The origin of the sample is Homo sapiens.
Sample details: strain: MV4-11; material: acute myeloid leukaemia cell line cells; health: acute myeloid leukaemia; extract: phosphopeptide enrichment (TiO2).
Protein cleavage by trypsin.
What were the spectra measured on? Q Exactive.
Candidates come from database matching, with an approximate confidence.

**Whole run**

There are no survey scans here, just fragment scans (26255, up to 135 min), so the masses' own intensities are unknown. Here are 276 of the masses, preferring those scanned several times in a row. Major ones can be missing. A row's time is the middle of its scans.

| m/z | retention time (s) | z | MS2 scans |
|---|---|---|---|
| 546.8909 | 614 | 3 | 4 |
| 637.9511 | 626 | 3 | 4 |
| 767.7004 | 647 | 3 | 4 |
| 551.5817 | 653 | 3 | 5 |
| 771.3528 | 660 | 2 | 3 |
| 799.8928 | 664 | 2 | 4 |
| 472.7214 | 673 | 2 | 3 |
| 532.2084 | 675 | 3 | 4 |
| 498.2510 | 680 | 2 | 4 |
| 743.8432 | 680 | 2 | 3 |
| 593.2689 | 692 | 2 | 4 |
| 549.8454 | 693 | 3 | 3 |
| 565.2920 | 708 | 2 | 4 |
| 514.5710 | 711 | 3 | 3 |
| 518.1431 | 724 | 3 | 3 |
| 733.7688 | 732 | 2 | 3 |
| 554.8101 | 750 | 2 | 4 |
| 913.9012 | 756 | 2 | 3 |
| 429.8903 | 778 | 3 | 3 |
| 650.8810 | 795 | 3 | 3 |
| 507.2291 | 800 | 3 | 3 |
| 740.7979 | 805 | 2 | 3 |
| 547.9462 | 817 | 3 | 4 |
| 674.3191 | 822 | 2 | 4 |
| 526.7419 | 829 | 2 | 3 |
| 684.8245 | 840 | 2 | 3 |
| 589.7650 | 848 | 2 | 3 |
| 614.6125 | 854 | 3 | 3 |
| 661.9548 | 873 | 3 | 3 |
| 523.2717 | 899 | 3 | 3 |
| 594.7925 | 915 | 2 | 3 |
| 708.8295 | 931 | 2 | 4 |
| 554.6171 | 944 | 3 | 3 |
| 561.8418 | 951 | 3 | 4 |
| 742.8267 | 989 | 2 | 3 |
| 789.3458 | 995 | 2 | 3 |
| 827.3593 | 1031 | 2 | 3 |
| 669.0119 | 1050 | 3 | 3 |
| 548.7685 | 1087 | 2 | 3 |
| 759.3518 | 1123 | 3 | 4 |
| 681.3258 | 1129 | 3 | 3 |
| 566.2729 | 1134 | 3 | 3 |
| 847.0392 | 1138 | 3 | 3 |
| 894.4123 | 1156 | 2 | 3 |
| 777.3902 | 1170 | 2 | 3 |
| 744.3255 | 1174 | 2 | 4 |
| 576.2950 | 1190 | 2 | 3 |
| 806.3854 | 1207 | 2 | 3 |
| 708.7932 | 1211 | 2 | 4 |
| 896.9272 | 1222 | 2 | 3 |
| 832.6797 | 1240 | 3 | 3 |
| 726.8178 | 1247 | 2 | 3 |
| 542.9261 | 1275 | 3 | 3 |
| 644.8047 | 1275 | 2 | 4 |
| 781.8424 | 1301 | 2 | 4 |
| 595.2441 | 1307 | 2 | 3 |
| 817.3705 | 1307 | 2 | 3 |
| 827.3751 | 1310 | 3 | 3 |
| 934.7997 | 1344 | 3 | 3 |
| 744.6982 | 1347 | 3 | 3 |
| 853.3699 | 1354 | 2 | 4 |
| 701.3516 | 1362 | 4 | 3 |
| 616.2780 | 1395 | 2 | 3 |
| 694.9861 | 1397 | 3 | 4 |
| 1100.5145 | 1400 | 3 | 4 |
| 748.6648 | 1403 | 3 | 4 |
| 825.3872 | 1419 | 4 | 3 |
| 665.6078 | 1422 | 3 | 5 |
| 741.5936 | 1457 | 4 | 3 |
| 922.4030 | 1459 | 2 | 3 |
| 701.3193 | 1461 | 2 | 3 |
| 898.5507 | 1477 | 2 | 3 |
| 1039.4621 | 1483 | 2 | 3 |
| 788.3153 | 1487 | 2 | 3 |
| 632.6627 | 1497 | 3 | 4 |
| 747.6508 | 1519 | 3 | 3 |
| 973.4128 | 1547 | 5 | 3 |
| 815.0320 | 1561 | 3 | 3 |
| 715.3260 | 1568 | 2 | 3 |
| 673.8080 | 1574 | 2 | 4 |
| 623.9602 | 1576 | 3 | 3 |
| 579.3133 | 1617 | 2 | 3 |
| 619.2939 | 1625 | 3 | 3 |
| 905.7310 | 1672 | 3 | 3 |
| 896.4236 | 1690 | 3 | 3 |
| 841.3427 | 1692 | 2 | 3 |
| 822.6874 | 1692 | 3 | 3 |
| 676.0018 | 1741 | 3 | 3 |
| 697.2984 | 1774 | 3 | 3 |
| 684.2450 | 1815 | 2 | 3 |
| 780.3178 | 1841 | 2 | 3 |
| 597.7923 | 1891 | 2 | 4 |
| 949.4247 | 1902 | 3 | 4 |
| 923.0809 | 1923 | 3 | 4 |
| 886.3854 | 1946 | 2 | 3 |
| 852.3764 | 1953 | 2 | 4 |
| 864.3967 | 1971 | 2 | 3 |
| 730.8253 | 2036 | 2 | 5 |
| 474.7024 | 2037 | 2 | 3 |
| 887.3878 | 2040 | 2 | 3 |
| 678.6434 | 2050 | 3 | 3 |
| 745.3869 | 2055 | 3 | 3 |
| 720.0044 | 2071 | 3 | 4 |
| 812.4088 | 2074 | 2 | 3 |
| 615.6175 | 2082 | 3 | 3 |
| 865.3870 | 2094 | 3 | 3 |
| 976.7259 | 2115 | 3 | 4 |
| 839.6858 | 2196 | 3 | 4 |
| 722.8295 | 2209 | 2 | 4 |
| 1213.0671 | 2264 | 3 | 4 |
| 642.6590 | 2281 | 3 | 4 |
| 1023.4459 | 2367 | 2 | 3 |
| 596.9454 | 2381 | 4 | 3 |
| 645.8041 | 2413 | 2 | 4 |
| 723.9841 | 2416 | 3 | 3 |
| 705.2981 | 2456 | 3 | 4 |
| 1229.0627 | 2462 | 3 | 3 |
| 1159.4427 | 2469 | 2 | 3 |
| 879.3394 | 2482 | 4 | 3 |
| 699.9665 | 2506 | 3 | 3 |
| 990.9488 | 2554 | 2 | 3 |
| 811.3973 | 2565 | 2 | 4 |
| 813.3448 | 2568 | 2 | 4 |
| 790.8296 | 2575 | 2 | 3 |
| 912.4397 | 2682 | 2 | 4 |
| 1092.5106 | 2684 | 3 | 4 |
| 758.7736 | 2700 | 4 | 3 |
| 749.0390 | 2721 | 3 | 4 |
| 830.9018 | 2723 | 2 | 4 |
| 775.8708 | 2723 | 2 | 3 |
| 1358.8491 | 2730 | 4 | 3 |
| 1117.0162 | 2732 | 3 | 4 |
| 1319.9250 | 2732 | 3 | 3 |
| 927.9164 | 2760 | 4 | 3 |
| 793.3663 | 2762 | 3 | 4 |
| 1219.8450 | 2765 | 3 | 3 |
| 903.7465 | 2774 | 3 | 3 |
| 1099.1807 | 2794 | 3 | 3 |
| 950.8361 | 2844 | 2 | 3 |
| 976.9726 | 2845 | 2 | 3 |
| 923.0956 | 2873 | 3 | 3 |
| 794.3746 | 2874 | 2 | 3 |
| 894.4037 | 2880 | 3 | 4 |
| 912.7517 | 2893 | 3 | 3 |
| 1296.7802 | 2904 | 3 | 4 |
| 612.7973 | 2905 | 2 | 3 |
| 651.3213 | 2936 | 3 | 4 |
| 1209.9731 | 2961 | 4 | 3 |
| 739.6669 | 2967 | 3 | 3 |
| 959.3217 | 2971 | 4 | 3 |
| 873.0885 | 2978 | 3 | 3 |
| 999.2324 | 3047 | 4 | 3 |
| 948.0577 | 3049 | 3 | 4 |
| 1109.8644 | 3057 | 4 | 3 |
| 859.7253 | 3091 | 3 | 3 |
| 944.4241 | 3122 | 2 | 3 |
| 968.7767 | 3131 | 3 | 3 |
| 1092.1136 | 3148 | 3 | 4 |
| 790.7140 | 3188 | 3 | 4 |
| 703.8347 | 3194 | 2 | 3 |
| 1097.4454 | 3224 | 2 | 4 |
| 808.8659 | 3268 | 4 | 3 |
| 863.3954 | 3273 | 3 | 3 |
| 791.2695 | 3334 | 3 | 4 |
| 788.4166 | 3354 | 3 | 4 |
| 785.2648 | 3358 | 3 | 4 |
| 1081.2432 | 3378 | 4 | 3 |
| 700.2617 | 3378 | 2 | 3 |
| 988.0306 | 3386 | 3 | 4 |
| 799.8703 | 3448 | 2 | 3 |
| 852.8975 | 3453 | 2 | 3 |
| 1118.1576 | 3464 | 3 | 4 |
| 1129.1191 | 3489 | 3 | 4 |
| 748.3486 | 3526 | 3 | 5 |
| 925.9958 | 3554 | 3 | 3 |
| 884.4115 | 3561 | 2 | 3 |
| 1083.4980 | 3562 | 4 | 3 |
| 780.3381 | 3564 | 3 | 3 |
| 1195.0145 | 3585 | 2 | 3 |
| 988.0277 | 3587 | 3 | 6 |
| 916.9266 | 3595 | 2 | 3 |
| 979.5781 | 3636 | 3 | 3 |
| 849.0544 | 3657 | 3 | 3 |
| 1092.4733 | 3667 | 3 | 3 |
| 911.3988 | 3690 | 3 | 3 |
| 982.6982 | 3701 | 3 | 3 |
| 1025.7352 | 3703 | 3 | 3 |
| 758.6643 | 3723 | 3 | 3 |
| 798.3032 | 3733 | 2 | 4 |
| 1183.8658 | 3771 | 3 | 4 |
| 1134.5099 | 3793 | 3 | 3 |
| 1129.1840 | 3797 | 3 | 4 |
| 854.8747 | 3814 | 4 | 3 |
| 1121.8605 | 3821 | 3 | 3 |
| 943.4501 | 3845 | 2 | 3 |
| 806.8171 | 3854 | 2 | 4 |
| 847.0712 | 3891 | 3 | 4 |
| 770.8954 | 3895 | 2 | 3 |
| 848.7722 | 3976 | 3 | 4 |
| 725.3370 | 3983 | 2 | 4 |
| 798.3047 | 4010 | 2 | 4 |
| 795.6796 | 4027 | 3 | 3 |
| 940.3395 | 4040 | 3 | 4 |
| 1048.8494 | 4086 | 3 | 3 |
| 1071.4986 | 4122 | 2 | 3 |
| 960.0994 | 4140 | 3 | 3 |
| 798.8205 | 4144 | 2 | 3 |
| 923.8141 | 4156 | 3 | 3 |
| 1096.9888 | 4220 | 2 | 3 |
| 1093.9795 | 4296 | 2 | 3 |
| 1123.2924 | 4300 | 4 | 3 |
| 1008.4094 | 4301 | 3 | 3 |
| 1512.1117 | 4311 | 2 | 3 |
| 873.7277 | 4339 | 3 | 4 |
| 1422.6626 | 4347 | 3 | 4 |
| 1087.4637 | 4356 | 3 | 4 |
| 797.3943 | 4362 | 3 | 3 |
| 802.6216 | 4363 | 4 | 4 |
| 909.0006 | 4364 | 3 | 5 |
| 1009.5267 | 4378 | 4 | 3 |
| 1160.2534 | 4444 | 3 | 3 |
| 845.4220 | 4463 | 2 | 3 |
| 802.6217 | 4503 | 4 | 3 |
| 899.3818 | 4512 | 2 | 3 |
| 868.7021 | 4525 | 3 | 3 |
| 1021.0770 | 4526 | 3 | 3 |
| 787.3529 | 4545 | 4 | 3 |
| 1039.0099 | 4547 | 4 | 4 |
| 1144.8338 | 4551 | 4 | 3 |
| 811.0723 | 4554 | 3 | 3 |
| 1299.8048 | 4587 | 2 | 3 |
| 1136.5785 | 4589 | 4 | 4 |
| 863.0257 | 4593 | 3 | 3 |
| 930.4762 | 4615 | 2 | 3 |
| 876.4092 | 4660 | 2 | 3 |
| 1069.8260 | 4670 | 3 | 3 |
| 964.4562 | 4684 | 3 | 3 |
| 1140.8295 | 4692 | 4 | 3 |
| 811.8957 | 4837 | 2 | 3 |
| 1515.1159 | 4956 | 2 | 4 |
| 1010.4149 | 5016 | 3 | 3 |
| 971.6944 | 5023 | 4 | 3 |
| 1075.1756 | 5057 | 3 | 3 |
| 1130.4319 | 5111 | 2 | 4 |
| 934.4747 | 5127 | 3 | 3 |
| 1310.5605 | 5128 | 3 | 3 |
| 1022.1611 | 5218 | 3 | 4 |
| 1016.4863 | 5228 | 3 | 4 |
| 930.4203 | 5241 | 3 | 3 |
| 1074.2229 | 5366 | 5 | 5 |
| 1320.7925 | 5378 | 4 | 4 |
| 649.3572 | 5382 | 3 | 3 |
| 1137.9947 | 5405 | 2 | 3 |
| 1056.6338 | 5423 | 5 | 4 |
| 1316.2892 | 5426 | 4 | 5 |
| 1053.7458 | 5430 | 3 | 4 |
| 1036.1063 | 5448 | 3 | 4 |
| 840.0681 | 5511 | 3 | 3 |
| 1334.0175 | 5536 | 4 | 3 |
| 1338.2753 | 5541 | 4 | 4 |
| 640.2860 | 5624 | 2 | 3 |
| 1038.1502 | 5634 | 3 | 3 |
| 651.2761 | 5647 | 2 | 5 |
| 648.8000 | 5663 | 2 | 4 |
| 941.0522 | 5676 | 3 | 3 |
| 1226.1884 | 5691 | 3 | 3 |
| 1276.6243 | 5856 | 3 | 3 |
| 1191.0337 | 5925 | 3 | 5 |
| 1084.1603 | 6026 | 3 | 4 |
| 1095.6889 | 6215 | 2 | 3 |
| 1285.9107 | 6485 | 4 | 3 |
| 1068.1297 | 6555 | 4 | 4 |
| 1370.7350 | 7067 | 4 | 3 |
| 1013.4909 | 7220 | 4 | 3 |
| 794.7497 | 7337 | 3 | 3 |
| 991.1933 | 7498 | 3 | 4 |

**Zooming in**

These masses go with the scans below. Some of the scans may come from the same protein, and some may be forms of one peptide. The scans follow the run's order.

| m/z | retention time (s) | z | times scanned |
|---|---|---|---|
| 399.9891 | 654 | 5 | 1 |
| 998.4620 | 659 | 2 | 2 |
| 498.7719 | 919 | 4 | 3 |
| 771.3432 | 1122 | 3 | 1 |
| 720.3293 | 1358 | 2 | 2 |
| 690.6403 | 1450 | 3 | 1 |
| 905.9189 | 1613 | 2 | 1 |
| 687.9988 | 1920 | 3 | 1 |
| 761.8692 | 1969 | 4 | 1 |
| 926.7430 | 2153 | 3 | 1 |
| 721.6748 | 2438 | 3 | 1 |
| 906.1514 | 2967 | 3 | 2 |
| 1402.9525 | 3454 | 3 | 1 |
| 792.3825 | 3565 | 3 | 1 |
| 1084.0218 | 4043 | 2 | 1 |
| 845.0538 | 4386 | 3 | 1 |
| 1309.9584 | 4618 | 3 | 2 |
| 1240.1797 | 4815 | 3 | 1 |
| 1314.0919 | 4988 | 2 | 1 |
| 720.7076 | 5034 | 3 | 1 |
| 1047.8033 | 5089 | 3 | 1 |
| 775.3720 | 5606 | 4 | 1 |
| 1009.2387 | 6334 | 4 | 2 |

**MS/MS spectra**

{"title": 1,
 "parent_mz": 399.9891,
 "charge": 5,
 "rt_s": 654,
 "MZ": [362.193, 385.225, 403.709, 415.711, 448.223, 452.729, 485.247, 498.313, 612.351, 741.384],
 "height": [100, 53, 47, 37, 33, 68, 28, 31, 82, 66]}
Leading candidate: TS(ph)SKHKEDVYENLHTK
ID confidence: less likely, 30%
Other possibilities: TSS(ph)KHKEDVYENLHTK, less likely, 30%; T(ph)SSKHKEDVYENLHTK, less likely, 25%
Positional isomers that this scan does not fully resolve.
From: Tyrosine-protein phosphatase non-receptor type 6 (PTPN6, P29350)
Assignments for the leading candidate: 362.193 [y6-H2O^2+]; 385.225 [y3]; 448.223 [b8-H3PO4^2+]; 452.729 [y7^2+]; 498.313 [y4]; 612.351 [y5]; 741.384 [y6]

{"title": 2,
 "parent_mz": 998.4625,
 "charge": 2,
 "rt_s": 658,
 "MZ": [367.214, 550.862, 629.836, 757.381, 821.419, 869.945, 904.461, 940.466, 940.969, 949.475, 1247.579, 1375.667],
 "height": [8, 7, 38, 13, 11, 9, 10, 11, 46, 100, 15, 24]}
Leading candidate: TSS(ph)KHKEDVYENLHTK
ID confidence: less likely, 35%
Other possibilities: TS(ph)SKHKEDVYENLHTK, less likely, 30%; T(ph)SSKHKEDVYENLHTK, less likely, 20%
Positional isomers that this scan does not fully resolve.
From: Tyrosine-protein phosphatase non-receptor type 6 (PTPN6, P29350)
Assignments for the leading candidate: 367.214 [y3-H2O]; 757.381 [b13-H3PO4^2+]; 904.461 [y7]; 949.475 [p-H3PO4^2+]; 1247.579 [y10]; 1375.667 [y11]

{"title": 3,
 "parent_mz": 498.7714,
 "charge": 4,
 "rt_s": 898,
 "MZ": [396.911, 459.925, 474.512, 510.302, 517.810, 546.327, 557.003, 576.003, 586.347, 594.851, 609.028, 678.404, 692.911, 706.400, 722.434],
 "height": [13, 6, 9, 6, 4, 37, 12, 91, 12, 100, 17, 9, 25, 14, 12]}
Leading candidate: S(ph)VGQRPVPGVGRPKPQPR
ID confidence: highly likely, 90%
Other possibilities: none found
From: Unconventional myosin-If (MYO1F, O00160)
Assignments: 396.911 [y11^3+]; 517.810 [y9^2+]; 546.327 [y10^2+]; 557.003 [y15^3+]; 576.003 [y16^3+]; 586.347 [y11-NH3^2+]; 594.851 [y11^2+]; 609.028 [y17^3+]; 692.911 [y13^2+]; 706.400 [b7-H3PO4]; 722.434 [y6]

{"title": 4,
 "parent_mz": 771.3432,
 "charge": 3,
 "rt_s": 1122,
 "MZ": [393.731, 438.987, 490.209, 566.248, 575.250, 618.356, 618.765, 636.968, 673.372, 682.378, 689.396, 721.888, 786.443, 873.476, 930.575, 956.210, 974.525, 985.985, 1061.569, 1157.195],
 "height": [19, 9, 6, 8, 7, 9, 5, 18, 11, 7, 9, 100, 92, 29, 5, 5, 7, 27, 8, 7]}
Leading candidate: SSS(ph)PGAGGGHSTSTSTSPATTLQR
ID confidence: about even, 50%
Other possibilities: S(ph)SSPGAGGGHSTSTSTSPATTLQR, less likely, 20%; SS(ph)SPGAGGGHSTSTSTSPATTLQR, less likely, 10%
Positional isomers that this scan does not fully resolve.
From: IQ motif and SEC7 domain-containing protein 2 (IQSEC2, Q5JU85)
Assignments for the leading candidate: 393.731 [y7^2+]; 618.356 [y5]; 689.396 [y6]; 786.443 [y7]; 873.476 [y8]; 974.525 [y9]; 985.985 [y21^2+]; 1061.569 [y10]

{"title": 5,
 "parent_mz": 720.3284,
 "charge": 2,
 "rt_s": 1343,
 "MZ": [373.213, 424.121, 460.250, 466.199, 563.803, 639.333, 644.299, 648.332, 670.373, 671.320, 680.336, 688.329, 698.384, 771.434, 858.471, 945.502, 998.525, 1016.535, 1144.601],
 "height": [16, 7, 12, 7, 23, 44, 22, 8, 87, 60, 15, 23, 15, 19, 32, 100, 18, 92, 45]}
Leading candidate: S(ph)GAQASSTPLSPTR
ID confidence: almost certain, 99%
Other possibilities: none found
From: Prelamin-A/C (LMNA, P02545)
Assignments: 373.213 [y3]; 424.121 [b4]; 460.250 [y4]; 563.803 [y11-H2O^2+]; 771.434 [y7]; 858.471 [y8]; 945.502 [y9]; 998.525 [y10-H2O]; 1016.535 [y10]; 1144.601 [y11]

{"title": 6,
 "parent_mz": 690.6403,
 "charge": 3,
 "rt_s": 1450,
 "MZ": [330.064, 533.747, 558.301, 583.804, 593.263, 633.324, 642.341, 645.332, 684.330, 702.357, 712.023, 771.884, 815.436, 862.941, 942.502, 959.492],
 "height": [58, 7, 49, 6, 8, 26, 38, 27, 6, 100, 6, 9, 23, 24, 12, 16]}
Leading candidate: SC(cam)S(ph)IDRSPGAGSLGSPASQR
ID confidence: about even, 45%
Other possibilities: SC(cam)SIDRS(ph)PGAGSLGSPASQR, less likely, 35%; S(ph)C(cam)SIDRSPGAGSLGSPASQR, less likely, 5%
Positional isomers that this scan does not fully resolve.
From: LIM domain kinase 1 (LIMK1, P53667)
Assignments for the leading candidate: 558.301 [y5]; 583.804 [y13-H2O^2+]; 645.332 [y6]; 702.357 [y7]; 771.884 [y16^2+]; 815.436 [y8]; 862.941 [y18-H3PO4^2+]; 959.492 [y10]

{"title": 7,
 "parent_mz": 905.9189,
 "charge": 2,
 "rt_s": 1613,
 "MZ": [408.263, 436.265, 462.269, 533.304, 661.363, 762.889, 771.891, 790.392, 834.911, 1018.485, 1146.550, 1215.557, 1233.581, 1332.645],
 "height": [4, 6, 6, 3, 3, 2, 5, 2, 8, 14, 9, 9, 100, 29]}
Leading candidate: TS(ph)PLVSQNNEQGSTLR
ID confidence: highly likely, 85%
Other possibilities: T(ph)SPLVSQNNEQGSTLR, less likely, 15%
Positional isomers that this scan does not fully resolve.
From: Probable JmjC domain-containing histone demethylation protein 2C (JMJD1C, Q15652)
Assignments for the leading candidate: 533.304 [y5]; 661.363 [y6]; 762.889 [y14-H2O^2+]; 771.891 [y14^2+]; 790.392 [y7]; 1018.485 [y9]; 1146.550 [y10]; 1215.557 [y11-H2O]; 1233.581 [y11]; 1332.645 [y12]

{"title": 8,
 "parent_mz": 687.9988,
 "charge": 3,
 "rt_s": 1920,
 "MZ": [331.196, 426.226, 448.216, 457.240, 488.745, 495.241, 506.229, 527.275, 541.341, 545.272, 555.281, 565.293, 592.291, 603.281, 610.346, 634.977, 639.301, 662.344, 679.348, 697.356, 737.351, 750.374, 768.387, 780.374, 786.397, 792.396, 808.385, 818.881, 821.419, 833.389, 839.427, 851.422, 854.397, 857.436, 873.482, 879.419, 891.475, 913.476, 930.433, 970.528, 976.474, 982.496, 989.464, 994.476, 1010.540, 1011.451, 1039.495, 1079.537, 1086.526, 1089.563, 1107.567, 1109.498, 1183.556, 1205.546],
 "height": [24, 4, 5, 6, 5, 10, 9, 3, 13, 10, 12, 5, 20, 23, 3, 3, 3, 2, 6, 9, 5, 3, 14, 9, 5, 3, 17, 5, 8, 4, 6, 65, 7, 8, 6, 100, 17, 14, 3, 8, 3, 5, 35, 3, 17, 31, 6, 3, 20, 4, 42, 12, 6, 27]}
Leading candidate: no reliable match

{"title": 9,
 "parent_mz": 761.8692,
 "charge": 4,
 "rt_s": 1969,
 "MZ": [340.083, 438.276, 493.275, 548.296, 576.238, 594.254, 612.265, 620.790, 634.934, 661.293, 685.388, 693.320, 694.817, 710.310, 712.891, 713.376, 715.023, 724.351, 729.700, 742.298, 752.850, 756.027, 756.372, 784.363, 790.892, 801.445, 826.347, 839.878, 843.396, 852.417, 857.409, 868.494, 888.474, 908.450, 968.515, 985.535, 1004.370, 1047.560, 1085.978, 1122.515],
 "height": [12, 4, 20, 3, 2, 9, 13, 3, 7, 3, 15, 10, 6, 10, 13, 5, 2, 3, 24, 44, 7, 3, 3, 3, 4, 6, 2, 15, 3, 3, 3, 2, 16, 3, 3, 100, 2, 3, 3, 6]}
Leading candidate: QTDPST(ph)PQQESSKPLGGIQPSSQTIQPK
ID confidence: less likely, 20%
Other possibilities: QTDPS(ph)TPQQESSKPLGGIQPSSQTIQPK, less likely, 15%; QT(ph)DPSTPQQESSKPLGGIQPSSQTIQPK, less likely, 10%; QTDPSTPQQESS(ph)KPLGGIQPSSQTIQPK, less likely, 10%
Positional isomers that this scan does not fully resolve.
From: Cyclin-dependent kinase 13 (CDK13, Q14004), if the peptide is right
Assignments for the leading candidate: 493.275 [y9^2+]; 548.296 [y10-H2O^2+]; 612.265 [b6-H3PO4]; 801.445 [y7]; 888.474 [y8]; 968.515 [y9-NH3]; 985.535 [y9]; 1122.515 [b21^2+]

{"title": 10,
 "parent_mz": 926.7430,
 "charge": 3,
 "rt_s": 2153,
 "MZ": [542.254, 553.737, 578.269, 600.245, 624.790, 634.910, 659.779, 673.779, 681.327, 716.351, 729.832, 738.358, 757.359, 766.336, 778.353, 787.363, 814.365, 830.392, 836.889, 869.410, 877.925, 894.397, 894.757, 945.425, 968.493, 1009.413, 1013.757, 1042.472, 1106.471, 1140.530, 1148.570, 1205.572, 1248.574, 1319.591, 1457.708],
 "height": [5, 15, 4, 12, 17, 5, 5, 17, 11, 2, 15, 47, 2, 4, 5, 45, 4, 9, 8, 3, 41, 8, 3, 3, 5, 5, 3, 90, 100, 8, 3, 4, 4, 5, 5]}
Leading candidate: ARPPS(ph)EHNTEFLNVPDQGMAGM(ox)QR
ID confidence: about even, 55%
Other possibilities: ARPPSEHNT(ph)EFLNVPDQGMAGM(ox)QR, less likely, 25%; ARPPS(ph)EHNTEFLNVPDQGM(ox)AGMQR, less likely, 10%
Positional isomers that this scan does not fully resolve.
From: Unconventional myosin-If (MYO1F, O00160)
Assignments for the leading candidate: 553.737 [y10^2+]; 578.269 [y5]; 600.245 [b10^2+]; 624.790 [b11-H3PO4^2+]; 673.779 [b11^2+]; 681.327 [b12-H3PO4^2+]; 738.358 [b13-H3PO4^2+]; 757.359 [b7-H3PO4]; 766.336 [y7]; 778.353 [b13-H2O^2+]; 830.392 [y8-CH4SO]; 836.889 [b14^2+]; 894.397 [y8]; 945.425 [y9-CH4SO]; 1009.413 [y9]; 1042.472 [y10-CH4SO]; 1106.471 [y10]; 1248.574 [b11-H3PO4]; 1319.591 [y12]

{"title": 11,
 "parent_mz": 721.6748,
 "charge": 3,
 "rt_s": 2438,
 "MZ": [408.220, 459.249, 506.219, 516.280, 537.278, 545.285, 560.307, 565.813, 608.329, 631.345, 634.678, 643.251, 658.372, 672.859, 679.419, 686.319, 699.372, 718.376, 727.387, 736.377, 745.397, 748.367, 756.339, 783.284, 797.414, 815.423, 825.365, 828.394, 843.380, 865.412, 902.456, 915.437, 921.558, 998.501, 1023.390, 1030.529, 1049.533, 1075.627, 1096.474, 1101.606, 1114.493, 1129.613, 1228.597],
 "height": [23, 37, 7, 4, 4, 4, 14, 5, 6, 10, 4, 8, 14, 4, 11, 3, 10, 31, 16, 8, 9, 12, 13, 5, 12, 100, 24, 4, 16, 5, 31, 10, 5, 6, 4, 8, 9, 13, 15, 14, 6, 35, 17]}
Leading candidate: S(ph)PHQLLSPSSFSPSATPSQK
ID confidence: almost certain, 99%
Other possibilities: none found
From: DNA polymerase alpha subunit B (POLA2, Q14181)
Assignments: 408.220 [y8^2+]; 459.249 [y4]; 545.285 [b5-H3PO4]; 560.307 [y5]; 631.345 [y6]; 643.251 [b5]; 658.372 [b6-H3PO4]; 718.376 [y7]; 745.397 [b7-H3PO4]; 756.339 [b6]; 797.414 [y8-H2O]; 815.423 [y8]; 825.365 [b7-H2O]; 843.380 [b7]; 902.456 [y9]; 998.501 [y19^2+]; 1049.533 [y10]; 1096.474 [b10-H2O]; 1114.493 [b10]

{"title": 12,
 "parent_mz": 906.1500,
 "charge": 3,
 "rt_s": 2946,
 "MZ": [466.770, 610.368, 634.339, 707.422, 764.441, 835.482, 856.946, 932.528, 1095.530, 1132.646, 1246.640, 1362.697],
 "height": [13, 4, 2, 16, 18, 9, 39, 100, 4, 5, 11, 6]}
Leading candidate: SKS(ph)PPKVPIVIQDDSLPAGPPPQIR
ID confidence: more likely than not, 65%
Other possibilities: S(ph)KSPPKVPIVIQDDSLPAGPPPQIR, less likely, 25%
Positional isomers that this scan does not fully resolve.
From: SUZ RNA-binding domain-containing (SZRD1, Q7Z422)
Assignments for the leading candidate: 466.770 [y9^2+]; 610.368 [y5]; 707.422 [y6]; 764.441 [y7]; 835.482 [y8]; 932.528 [y9]; 1132.646 [y11]; 1362.697 [y13]

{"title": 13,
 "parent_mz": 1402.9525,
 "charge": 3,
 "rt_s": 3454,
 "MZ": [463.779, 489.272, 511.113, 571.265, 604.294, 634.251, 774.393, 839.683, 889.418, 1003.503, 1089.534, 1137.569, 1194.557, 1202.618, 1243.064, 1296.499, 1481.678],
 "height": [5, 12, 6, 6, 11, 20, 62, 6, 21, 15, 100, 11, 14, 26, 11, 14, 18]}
Leading candidate: NSIQNQESYEDGPC(cam)TITSNKNS(ph)DNNLLSLDGLDNEVK via the M+1 peak
ID confidence: less likely, 10%
Other possibilities: NSIQNQESYEDGPC(cam)TITS(ph)NKNSDNNLLSLDGLDNEVK via the M+1 peak, less likely, 10%; NSIQNQES(ph)YEDGPC(cam)TITSNKNSDNNLLSLDGLDNEVK via the M+1 peak, less likely, 10%; NS(ph)IQNQESYEDGPC(cam)TITSNKNSDNNLLSLDGLDNEVK via the M+1 peak, less likely, 10%
Positional isomers that this scan does not fully resolve.
From: Trafficking protein particle complex subunit 8 (TRAPPC8, Q9Y2L5), if the peptide is right
Assignments for the leading candidate: 511.113 [internal NS(ph)DN]; 604.294 [y5]; 774.393 [y7]; 889.418 [y8]; 1089.534 [y10]; 1202.618 [y11]

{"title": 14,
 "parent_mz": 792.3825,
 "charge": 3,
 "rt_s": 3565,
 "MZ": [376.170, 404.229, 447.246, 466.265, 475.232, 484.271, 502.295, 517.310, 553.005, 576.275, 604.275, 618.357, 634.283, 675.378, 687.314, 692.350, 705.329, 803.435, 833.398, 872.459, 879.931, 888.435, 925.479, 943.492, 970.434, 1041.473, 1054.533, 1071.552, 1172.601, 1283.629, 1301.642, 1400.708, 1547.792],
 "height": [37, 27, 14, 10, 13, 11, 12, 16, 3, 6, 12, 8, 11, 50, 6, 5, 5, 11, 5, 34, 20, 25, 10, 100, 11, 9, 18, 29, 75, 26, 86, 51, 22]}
Leading candidate: STVLTPMFVETQAS(ph)QGTLQTR
ID confidence: almost certain, 99%
Other possibilities: none found
From: DNA-dependent protein kinase catalytic subunit (PRKDC, P78527)
Assignments: 376.170 [internal PMF]; 404.229 [y3]; 517.310 [y4]; 618.357 [y5]; 675.378 [y6]; 705.329 [internal PMFVET]; 803.435 [y7]; 872.459 [y8-H3PO4]; 888.435 [y16-H3PO4^2+]; 943.492 [y9-H3PO4]; 970.434 [y8]; 1041.473 [y9]; 1071.552 [y10-H3PO4]; 1172.601 [y11-H3PO4]; 1301.642 [y12-H3PO4]; 1400.708 [y13-H3PO4]; 1547.792 [y14-H3PO4]

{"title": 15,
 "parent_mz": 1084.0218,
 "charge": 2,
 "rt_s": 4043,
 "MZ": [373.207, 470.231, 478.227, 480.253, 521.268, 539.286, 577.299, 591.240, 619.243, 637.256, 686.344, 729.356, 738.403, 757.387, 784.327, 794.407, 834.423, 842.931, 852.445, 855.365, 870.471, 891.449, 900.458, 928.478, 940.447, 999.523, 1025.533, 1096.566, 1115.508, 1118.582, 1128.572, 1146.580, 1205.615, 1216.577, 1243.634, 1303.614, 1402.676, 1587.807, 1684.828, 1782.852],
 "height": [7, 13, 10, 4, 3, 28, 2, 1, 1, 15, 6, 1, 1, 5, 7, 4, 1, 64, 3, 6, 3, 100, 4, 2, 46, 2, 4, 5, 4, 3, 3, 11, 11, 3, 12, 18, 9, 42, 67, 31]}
Leading candidate: LSSPPPADVSTFLAFPS(ph)PEK
ID confidence: almost certain, 99%
Other possibilities: none found
From: Ran GTPase-activating protein 1 (RANGAP1, P46060)
Assignments: 373.207 [y3]; 478.227 [internal PPPAD]; 539.286 [y5-H3PO4]; 577.299 [internal PPPADV]; 619.243 [y5-H2O]; 637.256 [y5]; 686.344 [y6-H3PO4]; 757.387 [y7-H3PO4]; 784.327 [y6]; 794.407 [y15-H3PO4^2+]; 842.931 [y16-H3PO4^2+]; 855.365 [y7]; 870.471 [y8-H3PO4]; 891.449 [y17-H3PO4^2+]; 940.447 [y17^2+]; 1115.508 [y9]; 1118.582 [y10-H3PO4]; 1205.615 [y11-H3PO4]; 1216.577 [y10]; 1303.614 [y11]; 1402.676 [y12]; 1587.807 [y15-H3PO4]; 1684.828 [y16-H3PO4]; 1782.852 [y16]

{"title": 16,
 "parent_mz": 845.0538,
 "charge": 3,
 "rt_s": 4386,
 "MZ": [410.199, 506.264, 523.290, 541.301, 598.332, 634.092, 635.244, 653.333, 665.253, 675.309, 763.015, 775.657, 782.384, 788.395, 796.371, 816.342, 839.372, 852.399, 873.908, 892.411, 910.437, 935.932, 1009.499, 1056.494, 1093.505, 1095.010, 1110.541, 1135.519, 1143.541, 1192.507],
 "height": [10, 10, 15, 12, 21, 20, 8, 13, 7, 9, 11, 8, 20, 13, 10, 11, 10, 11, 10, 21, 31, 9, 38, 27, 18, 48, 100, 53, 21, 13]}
Leading candidate: QKS(ph)LDSDLSDGPVTVQEFMEVK via the M+1 peak
ID confidence: about even, 40%
Other possibilities: QKSLDS(ph)DLSDGPVTVQEFMEVK via the M+1 peak, less likely, 20%; QKSLDSDLS(ph)DGPVTVQEFMEVK via the M+1 peak, less likely, 20%; Q(deam)KSLDS(ph)DLSDGPVTVQEFMEVK, less likely, 5%
From: ARF GTPase-activating protein GIT2 (GIT2, Q14161)
Assignments for the leading candidate: 506.264 [y4]; 635.244 [b5-NH3]; 653.333 [y5]; 782.384 [y6]; 892.411 [y7-H2O]; 910.437 [y7]; 1009.499 [y8]; 1093.505 [y9-NH3]; 1095.010 [b20-H3PO4^2+]; 1110.541 [y9]

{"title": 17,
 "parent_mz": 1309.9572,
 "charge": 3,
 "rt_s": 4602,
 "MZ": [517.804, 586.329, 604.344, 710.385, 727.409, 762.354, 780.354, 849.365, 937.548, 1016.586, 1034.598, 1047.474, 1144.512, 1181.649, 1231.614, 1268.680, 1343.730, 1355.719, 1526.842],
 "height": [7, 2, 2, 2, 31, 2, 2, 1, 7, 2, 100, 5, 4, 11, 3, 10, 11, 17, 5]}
Leading candidate: FTSSQTQS(ph)PTPPKPPS(ph)PSFELGLSSFPPLPGAAGNLK via the M+1 peak
ID confidence: less likely, 35%
Other possibilities: FTSSQTQSPT(ph)PPKPPS(ph)PSFELGLSSFPPLPGAAGNLK via the M+1 peak, less likely, 25%; FTSSQTQS(ph)PTPPKPPSPS(ph)FELGLSSFPPLPGAAGNLK via the M+1 peak, less likely, 10%; FTSSQTQSPT(ph)PPKPPSPS(ph)FELGLSSFPPLPGAAGNLK via the M+1 peak, less likely, 5%
Positional isomers that this scan does not fully resolve.
From: La-related protein 4B (LARP4B, Q92615), if the peptide is right
Assignments for the leading candidate: 517.804 [y11^2+]; 710.385 [y8-NH3]; 727.409 [y8]; 762.354 [b7-H2O]; 780.354 [b7]; 849.365 [b8-H3PO4]; 937.548 [y10]; 1034.598 [y11]; 1047.474 [b10-H3PO4]; 1144.512 [b11-H3PO4]; 1181.649 [y12]; 1268.680 [y13]; 1355.719 [y14]

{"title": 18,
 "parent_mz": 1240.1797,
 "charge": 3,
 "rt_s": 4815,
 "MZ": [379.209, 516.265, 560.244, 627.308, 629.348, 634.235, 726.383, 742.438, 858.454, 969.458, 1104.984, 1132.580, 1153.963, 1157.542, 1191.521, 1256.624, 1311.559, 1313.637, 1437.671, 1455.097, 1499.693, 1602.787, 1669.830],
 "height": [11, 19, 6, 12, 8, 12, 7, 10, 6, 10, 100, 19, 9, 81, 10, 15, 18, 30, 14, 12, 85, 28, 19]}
Leading candidate: AFDPYTTSVEEGDPMEFSGS(ph)DEDFQDLLHFGR
ID confidence: less likely, 30%
Other possibilities: AFDPYTTSVEEGDPMEFS(ph)GSDEDFQDLLHFGR, less likely, 25%
Positional isomers that this scan does not fully resolve.
From: WD repeat-containing protein 20 (WDR20, Q8TBZ3), if the peptide is right
Assignments for the leading candidate: 379.209 [y3]; 516.265 [y4]; 629.348 [y5]; 742.438 [y6]; 1104.984 [y19-H3PO4^2+]; 1132.580 [y9]; 1153.963 [y19^2+]

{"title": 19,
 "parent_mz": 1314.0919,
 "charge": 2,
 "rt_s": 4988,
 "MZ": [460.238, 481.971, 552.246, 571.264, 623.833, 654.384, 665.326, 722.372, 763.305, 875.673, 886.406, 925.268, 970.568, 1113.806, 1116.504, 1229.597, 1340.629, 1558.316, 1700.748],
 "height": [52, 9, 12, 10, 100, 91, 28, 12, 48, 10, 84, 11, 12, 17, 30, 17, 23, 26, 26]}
Leading candidate: QGSS(ph)LNLFEDVQITEPEAEPESK
ID confidence: less likely, 30%
Other possibilities: QGS(ph)SLNLFEDVQITEPEAEPESK, less likely, 30%
Positional isomers that this scan does not fully resolve.
From: Rab11 family-interacting protein 1 (RAB11FIP1, Q6WKZ4), if the peptide is right
Assignments for the leading candidate: 460.238 [y4]; 571.264 [y5-H2O]; 763.305 [b7-NH3]; 886.406 [y8]; 1116.504 [y10]; 1229.597 [y11]; 1340.629 [y12-NH3]

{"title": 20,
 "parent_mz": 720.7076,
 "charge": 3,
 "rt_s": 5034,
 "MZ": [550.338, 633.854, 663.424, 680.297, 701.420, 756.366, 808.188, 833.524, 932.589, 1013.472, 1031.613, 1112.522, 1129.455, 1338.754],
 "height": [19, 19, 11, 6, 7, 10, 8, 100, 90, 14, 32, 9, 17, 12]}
Leading candidate: VFSSS(ph)QGVEQVVLGLYIVR
ID confidence: less likely, 30%
Other possibilities: VFSS(ph)SQGVEQVVLGLYIVR, less likely, 30%; VFS(ph)SSQGVEQVVLGLYIVR, less likely, 30%
Positional isomers that this scan does not fully resolve.
From: U6 snRNA-associated Sm-like protein LSm8 (LSM8, O95777)
Assignments for the leading candidate: 550.338 [y4]; 663.424 [y5]; 833.524 [y7]; 932.589 [y8]; 1129.455 [b10]

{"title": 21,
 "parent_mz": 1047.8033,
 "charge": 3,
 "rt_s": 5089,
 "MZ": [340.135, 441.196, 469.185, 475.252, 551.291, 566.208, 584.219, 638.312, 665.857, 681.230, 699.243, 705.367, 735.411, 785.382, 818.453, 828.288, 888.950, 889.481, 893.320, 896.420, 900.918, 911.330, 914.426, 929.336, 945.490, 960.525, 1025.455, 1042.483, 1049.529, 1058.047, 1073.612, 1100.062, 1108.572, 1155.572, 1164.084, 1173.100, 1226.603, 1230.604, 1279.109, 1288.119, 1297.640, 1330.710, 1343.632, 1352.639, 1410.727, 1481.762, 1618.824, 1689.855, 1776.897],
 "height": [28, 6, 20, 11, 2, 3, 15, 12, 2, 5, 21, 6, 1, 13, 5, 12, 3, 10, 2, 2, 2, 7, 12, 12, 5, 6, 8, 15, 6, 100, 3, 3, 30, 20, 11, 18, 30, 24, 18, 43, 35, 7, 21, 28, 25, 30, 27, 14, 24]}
Leading candidate: (ac)-S(ph)DLEDDETPQLSAHALAALQEFYAEQK
ID confidence: almost certain, 99%
Other possibilities: none found
From: EEF1A lysine methyltransferase 1 (EEF1AKMT1, Q8WVE0)
Assignments: 475.252 [y4]; 584.219 [b5-H3PO4]; 638.312 [y5]; 699.243 [b6-H3PO4]; 785.382 [y6]; 828.288 [b7-H3PO4]; 888.950 [y16^2+]; 896.420 [y7-H2O]; 914.426 [y7]; 929.336 [b8-H3PO4]; 945.490 [y17^2+]; 1025.455 [y8-NH3]; 1042.483 [y8]; 1049.529 [y19-NH3^2+]; 1058.047 [y19^2+]; 1100.062 [y20-NH3^2+]; 1108.572 [y20^2+]; 1155.572 [y9]; 1164.084 [y21-H2O^2+]; 1173.100 [y21^2+]; 1226.603 [y10]; 1230.604 [y22^2+]; 1279.109 [y23-H2O^2+]; 1288.119 [y23^2+]; 1297.640 [y11]; 1343.632 [y24-H2O^2+]; 1352.639 [y24^2+]; 1410.727 [y12]; 1481.762 [y13]; 1618.824 [y14]; 1689.855 [y15]; 1776.897 [y16]

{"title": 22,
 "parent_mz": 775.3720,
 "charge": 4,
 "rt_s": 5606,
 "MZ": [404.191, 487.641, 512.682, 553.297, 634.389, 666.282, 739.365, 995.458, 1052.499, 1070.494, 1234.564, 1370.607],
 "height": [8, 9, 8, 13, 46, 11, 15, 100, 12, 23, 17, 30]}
Leading candidate: (ac)-GDKPIWEQIGSSFIQHYYQLFDNDR
ID confidence: highly likely, 90%
Other possibilities: none found
From: Nuclear transport factor 2 (NUTF2, P61970)
Assignments: 404.191 [y3]; 553.297 [b5]; 666.282 [y5]; 739.365 [b6]; 995.458 [y16^2+]; 1070.494 [y8]; 1370.607 [y10]

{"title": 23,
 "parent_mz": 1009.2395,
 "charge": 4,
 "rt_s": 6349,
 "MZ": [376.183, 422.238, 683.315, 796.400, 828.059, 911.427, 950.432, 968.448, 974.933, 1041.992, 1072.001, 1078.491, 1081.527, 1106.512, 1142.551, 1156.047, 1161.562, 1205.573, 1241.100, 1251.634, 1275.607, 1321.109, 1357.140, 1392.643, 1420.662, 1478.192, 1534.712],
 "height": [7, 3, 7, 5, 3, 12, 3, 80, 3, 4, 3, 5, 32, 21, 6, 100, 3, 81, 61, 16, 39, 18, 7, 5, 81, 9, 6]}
Leading candidate: VEFILSFIDHIAGDEDHTDGVVAC(cam)AAGLIGDLC(cam)TAFGK
ID confidence: highly likely, 90%
Other possibilities: none found
From: Importin subunit beta-1 (KPNB1, Q14974)
Assignments: 376.183 [b3]; 422.238 [y4]; 683.315 [y6]; 796.400 [y7]; 911.427 [y8]; 950.432 [y9-H2O]; 968.448 [y9]; 1081.527 [y10]; 1106.512 [b20^2+]; 1156.047 [b21^2+]; 1205.573 [b22^2+]; 1241.100 [b23^2+]; 1251.634 [y12]; 1321.109 [b24^2+]; 1420.662 [b27^2+]

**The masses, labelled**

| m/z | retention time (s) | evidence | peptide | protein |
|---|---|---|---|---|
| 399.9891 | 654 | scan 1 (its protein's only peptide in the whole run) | TS(ph)SKHKEDVYENLHTK (site uncertain) | PTPN6 (rests on one peptide) |
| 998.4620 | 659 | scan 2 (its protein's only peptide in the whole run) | TSS(ph)KHKEDVYENLHTK (site uncertain) | PTPN6 (rests on one peptide) |
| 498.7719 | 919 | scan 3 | S(ph)VGQRPVPGVGRPKPQPR | MYO1F |
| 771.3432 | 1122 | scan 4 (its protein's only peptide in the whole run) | SSS(ph)PGAGGGHSTSTSTSPATTLQR (site uncertain) | IQSEC2 (rests on one peptide) |
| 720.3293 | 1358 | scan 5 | S(ph)GAQASSTPLSPTR | LMNA |
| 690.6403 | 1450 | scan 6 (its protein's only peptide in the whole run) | SC(cam)S(ph)IDRSPGAGSLGSPASQR (site uncertain) | LIMK1 (rests on one peptide) |
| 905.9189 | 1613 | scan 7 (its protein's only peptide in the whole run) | TS(ph)PLVSQNNEQGSTLR (site uncertain) | JMJD1C (rests on one peptide) |
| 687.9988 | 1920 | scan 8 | no label | - |
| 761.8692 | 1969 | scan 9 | QTDPST(ph)PQQESSKPLGGIQPSSQTIQPK (only a guess) | CDK13, if the peptide is right |
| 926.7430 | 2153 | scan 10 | ARPPS(ph)EHNTEFLNVPDQGMAGM(ox)QR (site uncertain) | MYO1F |
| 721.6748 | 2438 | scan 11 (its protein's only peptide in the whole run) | S(ph)PHQLLSPSSFSPSATPSQK | POLA2 (rests on one peptide) |
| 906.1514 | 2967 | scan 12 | SKS(ph)PPKVPIVIQDDSLPAGPPPQIR (site uncertain) | SZRD1 |
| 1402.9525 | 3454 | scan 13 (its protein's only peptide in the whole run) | NSIQNQESYEDGPC(cam)TITSNKNS(ph)DNNLLSLDGLDNEVK via the M+1 peak (only a guess) | TRAPPC8, if the peptide is right (rests on one peptide) |
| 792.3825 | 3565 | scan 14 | STVLTPMFVETQAS(ph)QGTLQTR | PRKDC |
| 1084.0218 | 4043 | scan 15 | LSSPPPADVSTFLAFPS(ph)PEK | RANGAP1 |
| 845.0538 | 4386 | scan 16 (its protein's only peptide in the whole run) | QKS(ph)LDSDLSDGPVTVQEFMEVK via the M+1 peak (modification uncertain) | GIT2 (rests on one peptide) |
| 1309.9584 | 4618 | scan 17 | FTSSQTQS(ph)PTPPKPPS(ph)PSFELGLSSFPPLPGAAGNLK via the M+1 peak (only a guess) | LARP4B, if the peptide is right |
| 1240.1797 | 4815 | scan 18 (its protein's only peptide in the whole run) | AFDPYTTSVEEGDPMEFSGS(ph)DEDFQDLLHFGR (only a guess) | WDR20, if the peptide is right (rests on one peptide) |
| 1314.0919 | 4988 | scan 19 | QGSS(ph)LNLFEDVQITEPEAEPESK (only a guess) | RAB11FIP1, if the peptide is right |
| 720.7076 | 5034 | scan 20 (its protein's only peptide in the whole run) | VFSSS(ph)QGVEQVVLGLYIVR (site uncertain) | LSM8 (rests on one peptide) |
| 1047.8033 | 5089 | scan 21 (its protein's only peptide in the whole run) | (ac)-S(ph)DLEDDETPQLSAHALAALQEFYAEQK | EEF1AKMT1 (rests on one peptide) |
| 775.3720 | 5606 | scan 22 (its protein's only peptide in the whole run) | (ac)-GDKPIWEQIGSSFIQHYYQLFDNDR | NUTF2 (rests on one peptide) |
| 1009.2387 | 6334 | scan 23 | VEFILSFIDHIAGDEDHTDGVVAC(cam)AAGLIGDLC(cam)TAFGK | KPNB1 |

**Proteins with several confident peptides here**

- Scans 3 and 10: 2 peptides of Unconventional myosin-If (MYO1F, O00160). These scans cover residues 997-1020 and 1023-1040 of its 1098 residues.